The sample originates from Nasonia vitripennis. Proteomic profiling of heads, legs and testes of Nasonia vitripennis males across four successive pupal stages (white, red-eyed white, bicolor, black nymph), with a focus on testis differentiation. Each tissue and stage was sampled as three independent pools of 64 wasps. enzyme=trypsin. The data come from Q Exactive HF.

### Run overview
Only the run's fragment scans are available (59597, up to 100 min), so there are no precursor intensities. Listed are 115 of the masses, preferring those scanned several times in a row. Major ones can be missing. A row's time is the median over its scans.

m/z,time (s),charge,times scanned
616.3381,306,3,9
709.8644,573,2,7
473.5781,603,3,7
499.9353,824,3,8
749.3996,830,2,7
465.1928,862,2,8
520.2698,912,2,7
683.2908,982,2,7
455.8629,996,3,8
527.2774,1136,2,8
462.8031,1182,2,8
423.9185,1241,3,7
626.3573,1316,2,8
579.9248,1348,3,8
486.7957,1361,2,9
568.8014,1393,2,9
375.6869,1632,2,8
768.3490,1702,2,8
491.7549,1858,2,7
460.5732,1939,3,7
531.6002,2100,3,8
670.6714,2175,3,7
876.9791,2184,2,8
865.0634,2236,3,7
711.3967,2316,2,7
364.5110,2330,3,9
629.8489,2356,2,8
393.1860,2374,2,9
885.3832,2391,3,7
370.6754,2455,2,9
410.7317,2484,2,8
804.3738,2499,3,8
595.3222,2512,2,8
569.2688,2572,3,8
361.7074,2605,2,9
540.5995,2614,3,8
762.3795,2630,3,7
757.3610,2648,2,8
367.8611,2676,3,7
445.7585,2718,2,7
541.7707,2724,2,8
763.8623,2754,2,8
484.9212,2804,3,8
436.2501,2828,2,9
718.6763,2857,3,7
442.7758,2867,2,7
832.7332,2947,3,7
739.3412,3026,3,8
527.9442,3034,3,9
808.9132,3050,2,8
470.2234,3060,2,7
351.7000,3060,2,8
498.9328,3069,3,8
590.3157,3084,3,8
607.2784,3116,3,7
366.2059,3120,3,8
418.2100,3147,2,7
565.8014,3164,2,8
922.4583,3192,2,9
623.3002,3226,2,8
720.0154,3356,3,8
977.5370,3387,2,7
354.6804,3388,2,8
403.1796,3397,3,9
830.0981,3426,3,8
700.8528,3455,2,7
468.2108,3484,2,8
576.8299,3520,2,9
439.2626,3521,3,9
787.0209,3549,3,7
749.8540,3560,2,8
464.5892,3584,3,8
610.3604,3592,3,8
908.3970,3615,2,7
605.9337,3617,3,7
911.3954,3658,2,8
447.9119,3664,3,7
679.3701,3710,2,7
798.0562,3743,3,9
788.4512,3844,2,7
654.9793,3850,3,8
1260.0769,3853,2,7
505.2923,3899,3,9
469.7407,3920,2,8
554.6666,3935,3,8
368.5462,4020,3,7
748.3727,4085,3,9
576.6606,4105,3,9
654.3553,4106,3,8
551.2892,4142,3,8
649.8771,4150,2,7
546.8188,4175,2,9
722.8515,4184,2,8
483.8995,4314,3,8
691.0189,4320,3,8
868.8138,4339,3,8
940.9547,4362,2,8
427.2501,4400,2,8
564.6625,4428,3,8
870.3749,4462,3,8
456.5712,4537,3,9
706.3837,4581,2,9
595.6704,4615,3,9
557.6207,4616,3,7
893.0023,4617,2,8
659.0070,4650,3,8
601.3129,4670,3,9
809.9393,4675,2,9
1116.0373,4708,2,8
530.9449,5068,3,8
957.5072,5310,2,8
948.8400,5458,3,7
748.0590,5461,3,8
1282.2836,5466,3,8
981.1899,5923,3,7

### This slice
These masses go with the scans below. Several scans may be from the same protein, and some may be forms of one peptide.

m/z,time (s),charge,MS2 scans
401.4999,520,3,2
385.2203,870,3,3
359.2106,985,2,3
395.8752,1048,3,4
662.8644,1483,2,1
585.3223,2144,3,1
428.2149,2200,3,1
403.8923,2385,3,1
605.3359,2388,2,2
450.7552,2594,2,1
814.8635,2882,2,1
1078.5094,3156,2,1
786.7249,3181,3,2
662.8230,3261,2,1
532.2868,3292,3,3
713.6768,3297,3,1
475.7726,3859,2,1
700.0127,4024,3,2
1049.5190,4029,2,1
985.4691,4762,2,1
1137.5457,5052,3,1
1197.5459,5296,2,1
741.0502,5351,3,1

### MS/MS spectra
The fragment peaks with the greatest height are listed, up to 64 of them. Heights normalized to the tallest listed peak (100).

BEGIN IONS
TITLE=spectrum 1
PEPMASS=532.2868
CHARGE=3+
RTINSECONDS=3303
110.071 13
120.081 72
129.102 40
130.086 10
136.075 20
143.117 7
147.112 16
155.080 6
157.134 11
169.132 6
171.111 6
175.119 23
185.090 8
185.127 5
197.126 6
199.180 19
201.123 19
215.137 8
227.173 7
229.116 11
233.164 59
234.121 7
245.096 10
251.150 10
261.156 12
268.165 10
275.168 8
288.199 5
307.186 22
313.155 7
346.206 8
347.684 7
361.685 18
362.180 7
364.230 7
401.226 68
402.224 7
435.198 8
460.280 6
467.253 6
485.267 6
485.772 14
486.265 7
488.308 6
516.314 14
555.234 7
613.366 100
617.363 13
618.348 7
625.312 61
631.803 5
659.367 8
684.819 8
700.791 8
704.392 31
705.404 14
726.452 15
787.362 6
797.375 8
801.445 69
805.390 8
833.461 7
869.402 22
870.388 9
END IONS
Likeliest peptide: IHLM[Oxidation]NPM[Oxidation]IPGLAGAK (0.99)
Assignments: immonium H = 110.07 | y1-H2O = 129.10 | y1-NH3 = 130.09 | y1 = 147.11 | y2-NH3 = 201.12 | b2 = 251.15 | int. IPG = 268.17 | y3 = 275.17 | y7++ = 307.19 | b5++ = 313.16 | y4 = 346.21 | b6++ = 361.69 | b3 = 364.23 | b7++ = 435.20 | y10++ = 485.77 | y6 = 516.31 | y7 = 613.37 | b5 = 625.31 | y8 = 726.45 | b7 = 869.40

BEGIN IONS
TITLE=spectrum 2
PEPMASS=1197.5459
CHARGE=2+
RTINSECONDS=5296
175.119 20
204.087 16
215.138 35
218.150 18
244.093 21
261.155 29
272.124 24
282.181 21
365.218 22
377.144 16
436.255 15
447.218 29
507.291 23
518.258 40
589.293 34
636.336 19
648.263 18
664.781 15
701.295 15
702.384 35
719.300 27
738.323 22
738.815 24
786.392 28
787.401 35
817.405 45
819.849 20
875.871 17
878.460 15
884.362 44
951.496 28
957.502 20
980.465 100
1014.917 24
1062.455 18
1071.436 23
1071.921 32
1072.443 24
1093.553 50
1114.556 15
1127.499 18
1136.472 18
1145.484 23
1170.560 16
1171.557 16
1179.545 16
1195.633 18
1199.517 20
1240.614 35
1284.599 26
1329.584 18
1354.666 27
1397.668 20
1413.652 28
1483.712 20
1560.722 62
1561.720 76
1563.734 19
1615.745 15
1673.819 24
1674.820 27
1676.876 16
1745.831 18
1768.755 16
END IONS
Likeliest peptide: unassigned

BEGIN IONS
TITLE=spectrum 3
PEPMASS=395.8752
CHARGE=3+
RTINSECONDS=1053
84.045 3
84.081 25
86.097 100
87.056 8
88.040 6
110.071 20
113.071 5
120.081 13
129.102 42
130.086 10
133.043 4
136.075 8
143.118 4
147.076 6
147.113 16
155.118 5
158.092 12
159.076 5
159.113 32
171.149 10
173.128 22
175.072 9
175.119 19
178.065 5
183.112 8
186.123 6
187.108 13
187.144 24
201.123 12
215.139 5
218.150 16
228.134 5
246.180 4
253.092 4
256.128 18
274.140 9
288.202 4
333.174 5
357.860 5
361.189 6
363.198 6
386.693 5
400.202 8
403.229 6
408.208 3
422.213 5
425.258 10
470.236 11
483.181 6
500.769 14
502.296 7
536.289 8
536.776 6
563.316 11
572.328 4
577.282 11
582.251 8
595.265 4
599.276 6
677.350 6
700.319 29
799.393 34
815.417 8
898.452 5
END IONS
Likeliest peptide: LSSVVTEHDAK (0.99)
Assignments: immonium E-H2O = 84.05 | immonium K-NH3 = 84.08 | immonium L/I = 86.10 | immonium D = 88.04 | immonium H = 110.07 | y1-H2O = 129.10 | y1-NH3 = 130.09 | int. SS-CO = 147.08 | y1 = 147.11 | int. SV-CO = 159.11 | a2 = 173.13 | int. SS = 175.07 | b2-H2O = 183.11 | int. SV = 187.11 | b2 = 201.12 | y2 = 218.15 | int. HD = 253.09 | int. SSV-H2O = 256.13 | int. SSV = 274.14 | y3 = 333.17 | y7++ = 400.20 | y4 = 470.24 | int. TEHD = 483.18 | y5-NH3 = 582.25 | y5 = 599.28 | y6 = 700.32 | y7 = 799.39 | y8 = 898.45

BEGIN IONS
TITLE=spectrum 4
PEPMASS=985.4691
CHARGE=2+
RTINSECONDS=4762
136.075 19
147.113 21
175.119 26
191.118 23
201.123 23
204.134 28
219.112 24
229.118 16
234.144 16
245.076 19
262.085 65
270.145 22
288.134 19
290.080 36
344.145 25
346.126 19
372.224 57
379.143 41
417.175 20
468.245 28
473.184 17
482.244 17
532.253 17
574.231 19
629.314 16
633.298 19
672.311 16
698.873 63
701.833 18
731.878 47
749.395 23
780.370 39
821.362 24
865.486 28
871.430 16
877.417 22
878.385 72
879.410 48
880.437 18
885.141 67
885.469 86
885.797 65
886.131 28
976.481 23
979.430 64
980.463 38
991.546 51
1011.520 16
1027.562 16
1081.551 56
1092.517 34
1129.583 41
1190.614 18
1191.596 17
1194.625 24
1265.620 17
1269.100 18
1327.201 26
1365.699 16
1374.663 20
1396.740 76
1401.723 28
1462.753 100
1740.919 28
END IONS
Likeliest peptide: AFC[Carbamidomethyl]EPGNITDNGLLSFSK (0.99)
Assignments: y1 = 147.11 | a2 = 191.12 | b2 = 219.11 | y2 = 234.14 | b3 = 379.14 | y4 = 468.25 | y9-NH3++ = 482.24 | y14++ = 731.88 | y10 = 1081.55 | y11 = 1194.63 | y13 = 1365.70 | y14 = 1462.75

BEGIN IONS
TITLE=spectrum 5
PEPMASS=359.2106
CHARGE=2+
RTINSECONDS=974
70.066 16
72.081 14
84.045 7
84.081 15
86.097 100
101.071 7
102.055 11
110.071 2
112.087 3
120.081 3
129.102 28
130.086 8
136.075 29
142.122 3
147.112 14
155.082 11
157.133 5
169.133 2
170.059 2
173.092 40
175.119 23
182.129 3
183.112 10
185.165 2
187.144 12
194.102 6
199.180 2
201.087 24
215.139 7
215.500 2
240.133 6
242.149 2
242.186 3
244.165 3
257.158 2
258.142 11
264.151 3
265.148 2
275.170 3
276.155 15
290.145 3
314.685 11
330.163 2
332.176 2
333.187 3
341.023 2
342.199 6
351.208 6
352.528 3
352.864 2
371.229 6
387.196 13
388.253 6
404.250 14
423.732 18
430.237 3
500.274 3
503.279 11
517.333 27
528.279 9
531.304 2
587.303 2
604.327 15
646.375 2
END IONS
Likeliest peptide: LTDAVAK (0.95)
Assignments: immonium V = 72.08 | immonium K-NH3 = 84.08 | immonium L/I = 86.10 | y1-H2O = 129.10 | y1-NH3 = 130.09 | y1 = 147.11 | a2 = 187.14 | b2 = 215.14 | int. AVA = 242.15 | b3 = 330.16 | y4-NH3 = 371.23 | y4 = 388.25 | b5 = 500.27 | y5 = 503.28 | y6-NH3 = 587.30 | y6 = 604.33

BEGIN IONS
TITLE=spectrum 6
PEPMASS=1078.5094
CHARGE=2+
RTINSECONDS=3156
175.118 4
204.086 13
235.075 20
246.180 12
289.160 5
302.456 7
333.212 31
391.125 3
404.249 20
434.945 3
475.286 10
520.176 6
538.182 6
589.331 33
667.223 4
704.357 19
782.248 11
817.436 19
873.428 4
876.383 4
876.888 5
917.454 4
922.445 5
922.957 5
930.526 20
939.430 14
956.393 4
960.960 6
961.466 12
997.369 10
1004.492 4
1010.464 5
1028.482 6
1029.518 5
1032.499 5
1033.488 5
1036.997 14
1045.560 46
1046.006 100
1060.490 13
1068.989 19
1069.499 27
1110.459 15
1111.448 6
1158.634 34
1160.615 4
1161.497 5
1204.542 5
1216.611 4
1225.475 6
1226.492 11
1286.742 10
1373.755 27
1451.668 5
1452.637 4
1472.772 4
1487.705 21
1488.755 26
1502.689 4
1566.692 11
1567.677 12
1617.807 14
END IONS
Likeliest peptide: M[Oxidation]SSSEEDSKIDLLDNAASVK isolated at M+1 (0.99)
Assignments: b2 = 235.08 | y2 = 246.18 | y3 = 333.21 | b4-H2O = 391.13 | y4 = 404.25 | y5 = 475.29 | b5-H2O = 520.18 | b5 = 538.18 | y6 = 589.33 | b6 = 667.22 | y7 = 704.36 | b7 = 782.25 | y8 = 817.44 | b16++ = 876.38 | b16++ isotope = 876.89 | y17++ = 917.45 | y9 = 930.53 | y18++ = 960.96 | y18++ isotope = 961.47 | b9 = 997.37 | y19++ = 1004.49 | y10 = 1045.56 | parent-CH4SO++ = 1046.01 | parent-H2O++ = 1068.99 | parent-NH3++ = 1069.50 | b10 = 1110.46 | y11 = 1158.63 | b11 = 1225.48 | y12 = 1286.74 | y13 = 1373.76 | b13 = 1451.67 | b14-CH4SO = 1502.69 | b14 = 1566.69 | y15 = 1617.81

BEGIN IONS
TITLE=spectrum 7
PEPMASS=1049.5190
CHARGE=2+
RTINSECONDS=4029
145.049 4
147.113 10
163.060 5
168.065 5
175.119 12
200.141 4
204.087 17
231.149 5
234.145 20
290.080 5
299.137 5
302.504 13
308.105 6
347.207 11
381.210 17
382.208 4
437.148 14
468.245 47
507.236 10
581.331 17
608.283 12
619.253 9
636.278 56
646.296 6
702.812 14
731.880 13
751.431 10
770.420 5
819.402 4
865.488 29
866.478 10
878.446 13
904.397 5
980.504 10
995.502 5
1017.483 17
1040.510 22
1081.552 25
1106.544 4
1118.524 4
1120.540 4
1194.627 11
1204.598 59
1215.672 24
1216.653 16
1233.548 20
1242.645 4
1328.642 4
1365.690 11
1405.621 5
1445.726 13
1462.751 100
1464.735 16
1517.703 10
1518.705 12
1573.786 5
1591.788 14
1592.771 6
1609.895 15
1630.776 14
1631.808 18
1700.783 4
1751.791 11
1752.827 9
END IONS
Relative to scan 4, the neutral mass is about 128.10 Da heavier. The peaks in common include scan 4's y1, y2, y4, y10, y11, y13, y14 and y14++. Moved by the same mass: scan 4's b2 to 347.21 (b3 here), b3 to 507.24 (b4 here).
Likeliest peptide: KAFC[Carbamidomethyl]EPGNITDNGLLSFSK (0.99)
Assignments: y1 = 147.11 | b2 = 200.14 | y2 = 234.15 | int. C[Carbamidomethyl]E = 290.08 | int. FC[Carbamidomethyl] = 308.11 | b3 = 347.21 | y3 = 381.21 | int. PGNI = 382.21 | int. FC[Carbamidomethyl]E = 437.15 | y4 = 468.25 | b4 = 507.24 | y5 = 581.33 | b11-H2O++ = 608.28 | b5-NH3 = 619.25 | b5 = 636.28 | b13++ = 702.81 | y14++ = 731.88 | y7 = 751.43 | y8 = 865.49 | b8 = 904.40 | y9 = 980.50 | b9 = 1017.48 | parent-H2O++ = 1040.51 | y10 = 1081.55 | b10 = 1118.52 | y11 = 1194.63 | b11 = 1233.55 | y13 = 1365.69 | y14-NH3 = 1445.73 | y14 = 1462.75 | b14 = 1517.70 | b14 isotope = 1518.71 | y15-H2O = 1573.79 | y15 = 1591.79 | b15 = 1630.78 | b16-NH3 = 1700.78

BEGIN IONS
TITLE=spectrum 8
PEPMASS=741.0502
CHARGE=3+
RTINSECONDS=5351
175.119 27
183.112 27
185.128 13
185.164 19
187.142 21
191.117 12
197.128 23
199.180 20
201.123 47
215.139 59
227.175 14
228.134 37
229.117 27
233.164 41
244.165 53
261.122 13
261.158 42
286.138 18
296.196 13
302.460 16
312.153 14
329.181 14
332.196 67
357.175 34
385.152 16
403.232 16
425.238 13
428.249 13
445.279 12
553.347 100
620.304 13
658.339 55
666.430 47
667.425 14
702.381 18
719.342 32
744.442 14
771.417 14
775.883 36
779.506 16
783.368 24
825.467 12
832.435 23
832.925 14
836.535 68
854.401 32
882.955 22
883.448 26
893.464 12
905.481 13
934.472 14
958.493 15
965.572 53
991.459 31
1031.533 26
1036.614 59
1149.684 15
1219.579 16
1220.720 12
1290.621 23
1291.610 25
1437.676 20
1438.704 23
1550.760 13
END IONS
Likeliest peptide: AGVEVTILFADLHAYLDNMK isolated at M+1 (0.99)
Assignments: b3 = 228.13 | y2-NH3 = 261.12 | int. GVE = 286.14 | a4 = 329.18 | int. LFA = 332.20 | b4 = 357.18 | int. ILFA = 445.28 | y5 = 620.30 | y12++ = 719.34 | y13++ = 775.88 | y6 = 783.37 | y7 = 854.40 | y15++ = 882.96 | y15++ isotope = 883.45 | y8 = 991.46 | y10 = 1219.58 | y11 = 1290.62 | y12 = 1437.68 | y13 = 1550.76

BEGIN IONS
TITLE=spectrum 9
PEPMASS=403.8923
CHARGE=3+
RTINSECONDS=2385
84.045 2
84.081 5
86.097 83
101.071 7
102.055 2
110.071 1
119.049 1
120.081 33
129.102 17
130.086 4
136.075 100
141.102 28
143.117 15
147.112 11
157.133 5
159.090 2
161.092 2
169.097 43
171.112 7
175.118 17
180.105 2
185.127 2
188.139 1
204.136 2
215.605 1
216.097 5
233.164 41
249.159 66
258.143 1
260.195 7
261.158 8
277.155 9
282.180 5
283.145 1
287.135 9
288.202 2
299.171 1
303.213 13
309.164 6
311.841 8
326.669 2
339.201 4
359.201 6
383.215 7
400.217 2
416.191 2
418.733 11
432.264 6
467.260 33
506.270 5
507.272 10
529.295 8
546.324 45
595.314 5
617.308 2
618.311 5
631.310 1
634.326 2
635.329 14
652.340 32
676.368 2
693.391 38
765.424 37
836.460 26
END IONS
Likeliest peptide: YLPALGYEKR (0.99)
Assignments: immonium E-H2O = 84.05 | immonium K-NH3 = 84.08 | immonium L/I = 86.10 | immonium E = 102.06 | immonium Y = 136.08 | int. PA-CO = 141.10 | int. LG-CO = 143.12 | int. AL-CO = 157.13 | int. PA = 169.10 | int. LG = 171.11 | y1 = 175.12 | int. AL = 185.13 | a2 = 249.16 | int. EK = 258.14 | b2 = 277.16 | int. LPA = 282.18 | y2 = 303.21 | y8+++ = 311.84 | y5++ = 326.67 | int. PALG = 339.20 | y6++ = 383.22 | y7++ = 418.73 | y8++ = 467.26 | y4 = 595.31 | int. PALGYE = 631.31 | y5-H2O = 634.33 | y5 = 652.34 | y6 = 765.42 | y7 = 836.46

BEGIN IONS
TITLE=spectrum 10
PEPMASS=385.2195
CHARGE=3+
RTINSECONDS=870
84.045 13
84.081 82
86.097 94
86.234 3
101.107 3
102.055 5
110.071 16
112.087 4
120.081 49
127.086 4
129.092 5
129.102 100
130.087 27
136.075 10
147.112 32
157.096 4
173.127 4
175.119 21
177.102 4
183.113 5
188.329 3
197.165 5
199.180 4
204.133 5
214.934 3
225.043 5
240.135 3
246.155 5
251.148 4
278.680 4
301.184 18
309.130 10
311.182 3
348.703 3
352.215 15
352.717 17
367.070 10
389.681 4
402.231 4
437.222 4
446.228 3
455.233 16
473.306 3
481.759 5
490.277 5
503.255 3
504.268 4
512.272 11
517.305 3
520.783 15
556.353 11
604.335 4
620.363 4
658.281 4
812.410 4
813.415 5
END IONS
Likeliest peptide: unidentified

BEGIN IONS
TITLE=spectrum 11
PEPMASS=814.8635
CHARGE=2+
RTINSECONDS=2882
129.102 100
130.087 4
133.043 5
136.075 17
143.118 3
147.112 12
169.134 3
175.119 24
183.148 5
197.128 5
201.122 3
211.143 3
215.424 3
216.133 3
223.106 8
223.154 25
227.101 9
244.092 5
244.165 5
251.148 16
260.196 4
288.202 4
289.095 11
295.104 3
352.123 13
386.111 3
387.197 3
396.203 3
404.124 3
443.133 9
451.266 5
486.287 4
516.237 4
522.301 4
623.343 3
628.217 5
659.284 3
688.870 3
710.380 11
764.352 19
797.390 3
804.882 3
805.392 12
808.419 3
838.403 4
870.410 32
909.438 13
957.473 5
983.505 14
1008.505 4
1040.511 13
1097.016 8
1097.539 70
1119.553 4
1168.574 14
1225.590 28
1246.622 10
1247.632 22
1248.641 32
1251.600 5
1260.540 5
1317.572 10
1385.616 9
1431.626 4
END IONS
Likeliest peptide: ENC[Carbamidomethyl]GAGGLC[Carbamidomethyl]STAYLR (0.99)
Assignments: immonium C(cam) = 133.04 | immonium Y = 136.08 | y1 = 175.12 | b2 = 244.09 | y2 = 288.20 | int. C[Carbamidomethyl]GA = 289.10 | b3-H2O = 386.11 | b3 = 404.12 | b4-H2O = 443.13 | y3 = 451.27 | y4 = 522.30 | y5 = 623.34 | b7-H2O = 628.22 | y6 = 710.38 | y7 = 870.41 | y8 = 983.51 | y9 = 1040.51 | y10 = 1097.54 | y11 = 1168.57 | y12 = 1225.59 | y13 = 1385.62

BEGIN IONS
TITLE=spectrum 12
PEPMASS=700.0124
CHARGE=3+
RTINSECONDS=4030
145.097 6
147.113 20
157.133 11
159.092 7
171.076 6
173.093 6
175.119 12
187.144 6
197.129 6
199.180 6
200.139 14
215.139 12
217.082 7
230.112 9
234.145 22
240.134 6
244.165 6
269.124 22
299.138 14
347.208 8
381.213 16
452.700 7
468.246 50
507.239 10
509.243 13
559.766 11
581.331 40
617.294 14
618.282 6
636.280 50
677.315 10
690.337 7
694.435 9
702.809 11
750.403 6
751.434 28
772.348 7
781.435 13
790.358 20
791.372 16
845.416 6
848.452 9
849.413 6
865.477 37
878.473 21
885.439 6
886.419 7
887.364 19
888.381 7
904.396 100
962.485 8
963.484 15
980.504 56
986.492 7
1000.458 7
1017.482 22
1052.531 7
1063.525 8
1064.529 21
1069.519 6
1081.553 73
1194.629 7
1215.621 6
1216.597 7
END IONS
The same neutral mass as scan 7, at another charge and at about the same time. Shared peaks include scan 7's y3, y4, y5, y7, y8, y9, y10 and y11.
Likeliest peptide: KAFC[Carbamidomethyl]EPGNITDNGLLSFSK (0.99)
Assignments: y1 = 147.11 | int. IT-CO = 187.14 | int. IT-H2O = 197.13 | b2 = 200.14 | int. IT = 215.14 | int. TD = 217.08 | y2 = 234.15 | int. PGN = 269.12 | b3 = 347.21 | y3 = 381.21 | b8++ = 452.70 | y4 = 468.25 | b4 = 507.24 | b9++ = 509.24 | b10++ = 559.77 | y5 = 581.33 | b5 = 636.28 | b13++ = 702.81 | y7 = 751.43 | b7-H2O = 772.35 | b7 = 790.36 | y8-NH3 = 848.45 | y8 = 865.48 | b8-NH3 = 887.36 | b8 = 904.40 | y9-H2O = 962.49 | y9-NH3 = 963.48 | y9 = 980.50 | b9-NH3 = 1000.46 | b9 = 1017.48 | y10-NH3 = 1064.53 | y10 = 1081.55 | y11 = 1194.63

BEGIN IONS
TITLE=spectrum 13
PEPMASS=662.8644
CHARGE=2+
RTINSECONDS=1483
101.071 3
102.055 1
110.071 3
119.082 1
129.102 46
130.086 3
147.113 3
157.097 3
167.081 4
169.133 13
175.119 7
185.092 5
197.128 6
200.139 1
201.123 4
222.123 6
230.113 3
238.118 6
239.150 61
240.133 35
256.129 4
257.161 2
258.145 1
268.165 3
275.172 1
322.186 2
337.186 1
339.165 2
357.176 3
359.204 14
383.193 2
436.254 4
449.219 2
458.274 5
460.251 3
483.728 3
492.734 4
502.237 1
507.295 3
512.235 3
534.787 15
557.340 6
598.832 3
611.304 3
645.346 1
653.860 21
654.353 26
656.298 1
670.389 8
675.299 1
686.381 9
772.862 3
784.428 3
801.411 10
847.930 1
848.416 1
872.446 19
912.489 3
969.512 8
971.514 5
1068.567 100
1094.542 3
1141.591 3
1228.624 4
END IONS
Likeliest peptide: QKPVADEVVPSR (0.99)
Assignments: a1 = 101.07 | immonium E = 102.06 | int. PS-CO = 157.10 | int. PS-H2O = 167.08 | int. PV-CO = 169.13 | y1 = 175.12 | int. PS = 185.09 | int. PV = 197.13 | b2-H2O = 239.15 | b2-NH3 = 240.13 | b2 = 257.16 | int. PVA = 268.17 | b3-NH3 = 337.19 | y3 = 359.20 | int. PVAD = 383.19 | b4-NH3 = 436.25 | y4 = 458.27 | b5-NH3 = 507.30 | int. PVADE = 512.24 | y10++ = 534.79 | y5 = 557.34 | y11++ = 598.83 | int. PVADEV = 611.30 | parent-H2O++ = 653.86 | parent-NH3++ = 654.35 | y6 = 686.38 | y7 = 801.41 | y8 = 872.45 | y9 = 971.51 | y10 = 1068.57

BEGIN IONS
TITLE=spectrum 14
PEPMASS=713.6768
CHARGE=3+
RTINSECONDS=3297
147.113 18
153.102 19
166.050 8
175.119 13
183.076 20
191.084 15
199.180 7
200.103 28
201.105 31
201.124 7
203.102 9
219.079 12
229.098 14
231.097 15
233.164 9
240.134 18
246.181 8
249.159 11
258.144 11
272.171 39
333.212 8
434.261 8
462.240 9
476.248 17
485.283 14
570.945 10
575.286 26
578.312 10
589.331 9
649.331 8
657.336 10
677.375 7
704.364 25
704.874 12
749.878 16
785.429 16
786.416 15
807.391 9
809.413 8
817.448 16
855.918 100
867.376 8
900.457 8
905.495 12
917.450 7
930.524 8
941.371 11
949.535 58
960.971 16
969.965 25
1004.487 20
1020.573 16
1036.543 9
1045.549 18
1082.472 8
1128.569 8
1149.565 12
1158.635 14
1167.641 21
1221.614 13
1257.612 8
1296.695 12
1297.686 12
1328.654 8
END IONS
Likeliest peptide: MSSSEEDSKIDLLDNAASVK (0.99)
Assignments: y1 = 147.11 | a2 = 191.08 | b2 = 219.08 | int. ASV-H2O = 240.13 | y2 = 246.18 | int. ASV = 258.14 | y3 = 333.21 | y6 = 589.33 | y15++ = 809.41 | y17++ = 917.45 | y9 = 930.52 | y18++ = 960.97 | y19++ = 1004.49 | y10 = 1045.55 | y11 = 1158.64
Probably mixed in: AQPMPDGLAEDIDKGDVNPR/3 at m/z 713.34, with y1 = 175.12 | b2 = 200.10 | y2 = 272.17 | y4 = 485.28 | y7 = 785.43 | y8 = 900.46 | y11 = 1257.61

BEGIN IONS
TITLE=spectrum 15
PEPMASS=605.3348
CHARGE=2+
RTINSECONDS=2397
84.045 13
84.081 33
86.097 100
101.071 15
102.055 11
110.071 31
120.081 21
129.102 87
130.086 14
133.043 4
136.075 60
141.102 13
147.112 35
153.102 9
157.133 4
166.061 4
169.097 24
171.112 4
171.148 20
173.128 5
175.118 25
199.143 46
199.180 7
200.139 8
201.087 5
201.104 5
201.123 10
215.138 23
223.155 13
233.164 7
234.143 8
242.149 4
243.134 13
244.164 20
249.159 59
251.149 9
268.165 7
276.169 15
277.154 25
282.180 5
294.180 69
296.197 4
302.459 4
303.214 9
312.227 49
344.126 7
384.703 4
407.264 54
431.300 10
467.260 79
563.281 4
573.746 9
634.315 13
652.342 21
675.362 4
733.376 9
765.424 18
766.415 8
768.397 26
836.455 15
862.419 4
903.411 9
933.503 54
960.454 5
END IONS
The same neutral mass as scan 9, at another charge and at about the same time. The peaks in common include that scan's b2, y1, y2, y5, y6, y7 and y8++.
Likeliest peptide: YLPALGYEKR (0.99)
Assignments: immonium E-H2O = 84.05 | immonium K-NH3 = 84.08 | immonium L/I = 86.10 | immonium E = 102.06 | immonium Y = 136.08 | y1 = 175.12 | int. ALG = 242.15 | a2 = 249.16 | b2 = 277.15 | int. LPA = 282.18 | y2 = 303.21 | y8++ = 467.26 | y5 = 652.34 | y6 = 765.42 | y7 = 836.46

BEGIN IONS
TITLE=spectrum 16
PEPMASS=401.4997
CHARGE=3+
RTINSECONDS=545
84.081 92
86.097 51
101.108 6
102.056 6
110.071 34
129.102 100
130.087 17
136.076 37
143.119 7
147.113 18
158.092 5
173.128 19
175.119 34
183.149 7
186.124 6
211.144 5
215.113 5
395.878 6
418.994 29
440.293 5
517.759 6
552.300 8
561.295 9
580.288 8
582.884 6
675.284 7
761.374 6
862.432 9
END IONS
Likeliest peptide: unidentified

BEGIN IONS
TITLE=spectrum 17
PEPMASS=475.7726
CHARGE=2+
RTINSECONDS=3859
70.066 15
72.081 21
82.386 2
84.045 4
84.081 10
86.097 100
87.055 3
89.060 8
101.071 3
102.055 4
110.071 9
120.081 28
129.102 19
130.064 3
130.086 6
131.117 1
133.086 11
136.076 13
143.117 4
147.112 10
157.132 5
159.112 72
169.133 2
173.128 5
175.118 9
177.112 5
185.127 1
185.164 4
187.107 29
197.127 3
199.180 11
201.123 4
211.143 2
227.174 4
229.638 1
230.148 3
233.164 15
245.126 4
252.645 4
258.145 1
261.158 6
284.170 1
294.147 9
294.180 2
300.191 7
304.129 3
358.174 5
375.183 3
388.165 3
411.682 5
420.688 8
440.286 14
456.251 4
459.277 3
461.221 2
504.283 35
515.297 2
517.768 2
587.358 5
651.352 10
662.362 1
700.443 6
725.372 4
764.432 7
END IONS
Likeliest peptide: SVLFPLM[Oxidation]K (0.99)
Assignments: immonium P = 70.07 | immonium V = 72.08 | immonium K-NH3 = 84.08 | immonium L/I = 86.10 | immonium F = 120.08 | y1-H2O = 129.10 | y1-NH3 = 130.09 | y1 = 147.11 | a2 = 159.11 | b2 = 187.11 | int. PL = 211.14 | y2-CH4SO = 230.15 | int. LF-CO = 233.16 | int. FP = 245.13 | y4++ = 252.65 | int. LF = 261.16 | y2 = 294.15 | b3 = 300.19 | y4-CH4SO = 440.29 | y4 = 504.28 | y5 = 651.35 | y6 = 764.43

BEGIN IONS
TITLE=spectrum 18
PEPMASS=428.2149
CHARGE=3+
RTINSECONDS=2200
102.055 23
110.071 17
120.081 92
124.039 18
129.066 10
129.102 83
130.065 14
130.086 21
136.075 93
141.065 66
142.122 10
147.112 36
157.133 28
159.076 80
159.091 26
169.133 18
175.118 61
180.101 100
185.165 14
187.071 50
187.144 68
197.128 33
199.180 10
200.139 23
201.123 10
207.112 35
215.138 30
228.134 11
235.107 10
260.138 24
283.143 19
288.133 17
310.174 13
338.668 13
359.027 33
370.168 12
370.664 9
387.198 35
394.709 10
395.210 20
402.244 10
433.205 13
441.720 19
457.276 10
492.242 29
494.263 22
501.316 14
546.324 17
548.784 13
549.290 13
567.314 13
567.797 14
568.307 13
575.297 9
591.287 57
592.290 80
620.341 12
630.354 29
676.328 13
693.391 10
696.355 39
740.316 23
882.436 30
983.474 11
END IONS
Likeliest peptide: GELTWEEKYK (0.99)
Assignments: immonium E = 102.06 | y1-H2O = 129.10 | y1-NH3 = 130.09 | immonium Y = 136.08 | y1 = 147.11 | a2 = 159.08 | immonium W = 159.09 | b2 = 187.07 | y2 = 310.17 | y6-NH3++ = 433.21 | y6++ = 441.72 | y7++ = 492.24 | y8++ = 548.78 | y8++ isotope = 549.29 | y4 = 567.31 | y5 = 696.36 | y6 = 882.44 | y7 = 983.47

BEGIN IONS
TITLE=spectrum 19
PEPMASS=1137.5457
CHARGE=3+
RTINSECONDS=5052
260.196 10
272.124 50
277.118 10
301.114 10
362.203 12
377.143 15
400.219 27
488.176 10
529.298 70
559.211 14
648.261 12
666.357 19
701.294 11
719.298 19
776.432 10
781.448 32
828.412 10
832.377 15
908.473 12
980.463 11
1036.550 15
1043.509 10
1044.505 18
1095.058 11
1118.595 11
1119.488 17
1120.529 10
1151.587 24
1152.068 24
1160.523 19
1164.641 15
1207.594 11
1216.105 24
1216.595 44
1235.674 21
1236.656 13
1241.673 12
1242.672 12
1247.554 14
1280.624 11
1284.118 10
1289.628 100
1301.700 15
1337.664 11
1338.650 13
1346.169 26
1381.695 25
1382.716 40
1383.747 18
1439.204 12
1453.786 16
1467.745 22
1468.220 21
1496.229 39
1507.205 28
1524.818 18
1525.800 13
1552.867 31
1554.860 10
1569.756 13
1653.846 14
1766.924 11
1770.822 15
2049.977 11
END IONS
Likeliest peptide: AAEFGGDAIFENYEELEAAFAKQEIHPGDLK isolated at M+1 (0.99)
Assignments: y2 = 260.20 | b3 = 272.12 | int. EF = 277.12 | int. GGDA = 301.11 | int. FGGD = 377.14 | y5 = 529.30 | b7 = 648.26 | y6 = 666.36 | b8-H2O = 701.29 | b8 = 719.30 | b9 = 832.38 | y8 = 908.47 | y9 = 1036.55 | y20++ = 1151.59 | y10 = 1164.64 | y21-NH3++ = 1207.59 | y21++ = 1216.11 | y11 = 1235.67 | y22-H2O++ = 1280.62 | y22++ = 1289.63 | y23-NH3++ = 1337.66 | y23++ = 1346.17 | y24++ = 1381.70 | y12 = 1382.72 | y25++ = 1439.20 | y13 = 1453.79 | y27++ = 1496.23 | y14 = 1524.82 | y28++ = 1569.76 | y15 = 1653.85 | y16 = 1766.92

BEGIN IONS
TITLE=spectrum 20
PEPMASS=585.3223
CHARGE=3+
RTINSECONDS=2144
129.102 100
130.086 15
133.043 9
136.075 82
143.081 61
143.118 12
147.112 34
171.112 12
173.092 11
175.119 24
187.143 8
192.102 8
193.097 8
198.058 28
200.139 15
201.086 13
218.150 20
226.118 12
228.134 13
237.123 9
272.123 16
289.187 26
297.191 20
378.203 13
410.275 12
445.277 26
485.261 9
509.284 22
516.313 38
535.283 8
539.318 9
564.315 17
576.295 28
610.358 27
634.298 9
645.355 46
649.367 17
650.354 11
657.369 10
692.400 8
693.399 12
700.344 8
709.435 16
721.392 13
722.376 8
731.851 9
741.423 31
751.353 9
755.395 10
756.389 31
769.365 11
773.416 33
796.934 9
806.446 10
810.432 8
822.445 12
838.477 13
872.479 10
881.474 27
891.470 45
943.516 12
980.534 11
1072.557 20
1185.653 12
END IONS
Likeliest peptide: no reliable match
Some peaks fit a peptide that may have been co-isolated: AAEPAKIEAVQEAGVAAK/3 at m/z 584.99, with b2 = 143.08 | y1 = 147.11 | y2 = 218.15 | b3 = 272.12 | y3 = 289.19 | y5 = 445.28 | y6 = 516.31 | y7 = 645.36 | y8 = 773.42 | b8 = 810.43 | y9 = 872.48 | b9 = 881.47 | y10 = 943.52 | b10 = 980.53 | y11 = 1072.56 | y12 = 1185.65

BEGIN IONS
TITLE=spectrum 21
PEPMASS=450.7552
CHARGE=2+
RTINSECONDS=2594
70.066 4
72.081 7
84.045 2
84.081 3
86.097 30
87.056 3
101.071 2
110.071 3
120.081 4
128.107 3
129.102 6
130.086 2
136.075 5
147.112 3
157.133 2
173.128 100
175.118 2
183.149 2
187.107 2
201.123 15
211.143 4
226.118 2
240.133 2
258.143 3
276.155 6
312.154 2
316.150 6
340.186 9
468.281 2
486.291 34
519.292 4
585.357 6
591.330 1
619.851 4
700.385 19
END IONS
Likeliest peptide: SIDVPLEK (0.99)
Assignments: immonium P = 70.07 | immonium V = 72.08 | immonium E-H2O = 84.05 | immonium K-NH3 = 84.08 | immonium L/I = 86.10 | y1-H2O = 129.10 | y1-NH3 = 130.09 | y1 = 147.11 | a2 = 173.13 | int. PL-CO = 183.15 | b2 = 201.12 | int. PL = 211.14 | y2-H2O = 258.14 | y2 = 276.16 | int. DVP = 312.15 | b3 = 316.15 | int. PLE = 340.19 | y4-H2O = 468.28 | y4 = 486.29 | y5 = 585.36 | y6 = 700.39

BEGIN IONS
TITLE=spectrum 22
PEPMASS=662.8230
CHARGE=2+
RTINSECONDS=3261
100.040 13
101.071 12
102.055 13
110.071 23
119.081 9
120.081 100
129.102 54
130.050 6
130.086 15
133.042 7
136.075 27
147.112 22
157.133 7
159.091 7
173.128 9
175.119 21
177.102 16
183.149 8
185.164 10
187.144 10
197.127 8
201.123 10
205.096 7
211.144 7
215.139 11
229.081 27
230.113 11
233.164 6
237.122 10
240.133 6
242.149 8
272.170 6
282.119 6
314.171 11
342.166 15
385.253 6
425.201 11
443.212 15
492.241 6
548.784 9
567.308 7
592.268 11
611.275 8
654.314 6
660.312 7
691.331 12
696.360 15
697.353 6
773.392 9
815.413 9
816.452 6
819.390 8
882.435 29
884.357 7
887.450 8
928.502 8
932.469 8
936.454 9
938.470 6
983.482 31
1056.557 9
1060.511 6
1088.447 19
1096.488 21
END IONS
Compared with scan 18, this peptide measures about 42.01 Da heavier. The peaks in common include that scan's y1, y4, y5, y6, y7, y7++ and y8++. Shifted by that mass: that scan's b2 to 229.08.
Likeliest peptide: [Acetyl]-GELTWEEKYK (0.99)
Assignments: b1 = 100.04 | immonium E = 102.06 | y1-H2O = 129.10 | y1-NH3 = 130.09 | immonium Y = 136.08 | y1 = 147.11 | immonium W = 159.09 | b2 = 229.08 | a3 = 314.17 | b3 = 342.17 | b4-H2O = 425.20 | b4 = 443.21 | y7++ = 492.24 | y8++ = 548.78 | y4 = 567.31 | b5-H2O = 611.28 | parent-NH3++ = 654.31 | y5 = 696.36 | y6 = 882.44 | y7 = 983.48
Probably mixed in: TQC[Carbamidomethyl]YLC[Carbamidomethyl]DLPR/2 at m/z 663.30, with y1 = 175.12 | b2 = 230.11 | y2 = 272.17 | y3 = 385.25 | y5 = 660.31 | y6 = 773.39 | y7 = 936.45 | y8 = 1096.49

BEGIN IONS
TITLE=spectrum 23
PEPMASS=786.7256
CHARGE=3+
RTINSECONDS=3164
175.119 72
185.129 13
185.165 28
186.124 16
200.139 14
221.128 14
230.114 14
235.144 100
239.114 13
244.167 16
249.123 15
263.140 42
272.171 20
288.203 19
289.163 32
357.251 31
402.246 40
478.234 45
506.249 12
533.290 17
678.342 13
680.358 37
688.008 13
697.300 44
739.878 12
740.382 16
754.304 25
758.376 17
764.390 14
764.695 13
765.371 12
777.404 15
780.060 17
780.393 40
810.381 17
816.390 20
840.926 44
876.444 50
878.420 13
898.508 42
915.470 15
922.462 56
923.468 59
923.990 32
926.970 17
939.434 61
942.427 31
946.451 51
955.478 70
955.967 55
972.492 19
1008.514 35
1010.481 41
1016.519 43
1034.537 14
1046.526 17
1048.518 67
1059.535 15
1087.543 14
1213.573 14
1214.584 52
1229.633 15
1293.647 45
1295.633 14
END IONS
Likeliest peptide: VYWGTATTGKPHIGYFTPM[Oxidation]SK (0.99)
Assignments: int. GTA = 230.11 | a2 = 235.14 | b2 = 263.14 | y4 = 478.23 | y13++ = 739.88 | y13++ isotope = 740.38 | y15++ = 840.93 | y16++ = 876.44 | y17++ = 926.97 | y18++ = 955.48 | y19-CH4SO++ = 1016.52 | y19++ = 1048.52 | y11-CH4SO = 1229.63 | y11 = 1293.65

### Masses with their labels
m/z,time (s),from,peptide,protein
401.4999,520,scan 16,no label,-
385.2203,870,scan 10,no label,-
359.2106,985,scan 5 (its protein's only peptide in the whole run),LTDAVAK,Uncharacterized protein (A0A7M7R0C5) (rests on one peptide)
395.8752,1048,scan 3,LSSVVTEHDAK,Tyrosine--tRNA ligase (A0A7M7QIR2)
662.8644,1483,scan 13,QKPVADEVVPSR,Tyrosine--tRNA ligase (A0A7M7QIR2)
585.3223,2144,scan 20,no label,-
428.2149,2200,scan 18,GELTWEEKYK,Tyrosine--tRNA ligase (A0A7M7QIR2)
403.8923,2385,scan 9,YLPALGYEKR,Tyrosine--tRNA ligase (A0A7M7QIR2)
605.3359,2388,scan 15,YLPALGYEKR,Tyrosine--tRNA ligase (A0A7M7QIR2)
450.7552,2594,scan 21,SIDVPLEK,Tyrosine--tRNA ligase (A0A7M7QIR2)
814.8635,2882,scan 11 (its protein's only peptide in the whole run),ENC[Carbamidomethyl]GAGGLC[Carbamidomethyl]STAYLR,Paired amphipathic helix protein Sin3a (A0A7M7T8X0) (rests on one peptide)
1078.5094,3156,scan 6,M[Oxidation]SSSEEDSKIDLLDNAASVK isolated at M+1,Tyrosine--tRNA ligase (A0A7M7QIR2)
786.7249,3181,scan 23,VYWGTATTGKPHIGYFTPM[Oxidation]SK,Tyrosine--tRNA ligase (A0A7M7QIR2)
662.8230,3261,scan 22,[Acetyl]-GELTWEEKYK,Tyrosine--tRNA ligase (A0A7M7QIR2)
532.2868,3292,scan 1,IHLM[Oxidation]NPM[Oxidation]IPGLAGAK,Tyrosine--tRNA ligase (A0A7M7QIR2)
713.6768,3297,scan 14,MSSSEEDSKIDLLDNAASVK,Tyrosine--tRNA ligase (A0A7M7QIR2)
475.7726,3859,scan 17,SVLFPLM[Oxidation]K,Tyrosine--tRNA ligase (A0A7M7QIR2)
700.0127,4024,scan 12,KAFC[Carbamidomethyl]EPGNITDNGLLSFSK,Tyrosine--tRNA ligase (A0A7M7QIR2)
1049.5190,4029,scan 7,KAFC[Carbamidomethyl]EPGNITDNGLLSFSK,Tyrosine--tRNA ligase (A0A7M7QIR2)
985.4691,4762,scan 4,AFC[Carbamidomethyl]EPGNITDNGLLSFSK,Tyrosine--tRNA ligase (A0A7M7QIR2)
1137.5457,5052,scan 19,AAEFGGDAIFENYEELEAAFAKQEIHPGDLK isolated at M+1,Tyrosine--tRNA ligase (A0A7M7QIR2)
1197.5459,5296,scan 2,no label,-
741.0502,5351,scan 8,AGVEVTILFADLHAYLDNMK isolated at M+1,Tyrosine--tRNA ligase (A0A7M7QIR2)

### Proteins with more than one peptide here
- Scans 1, 3, 4, 6, 7, 8, 9, 12, 13, 14, 15, 17, 18, 19, 21, 22 and 23: 13 peptides of Tyrosine--tRNA ligase (A0A7M7QIR2). These scans cover residues 60-69, 95-115, 122-141, 164-171, 193-203, 255-299, 304-330, 340-370 and 408-419 of its 582 residues.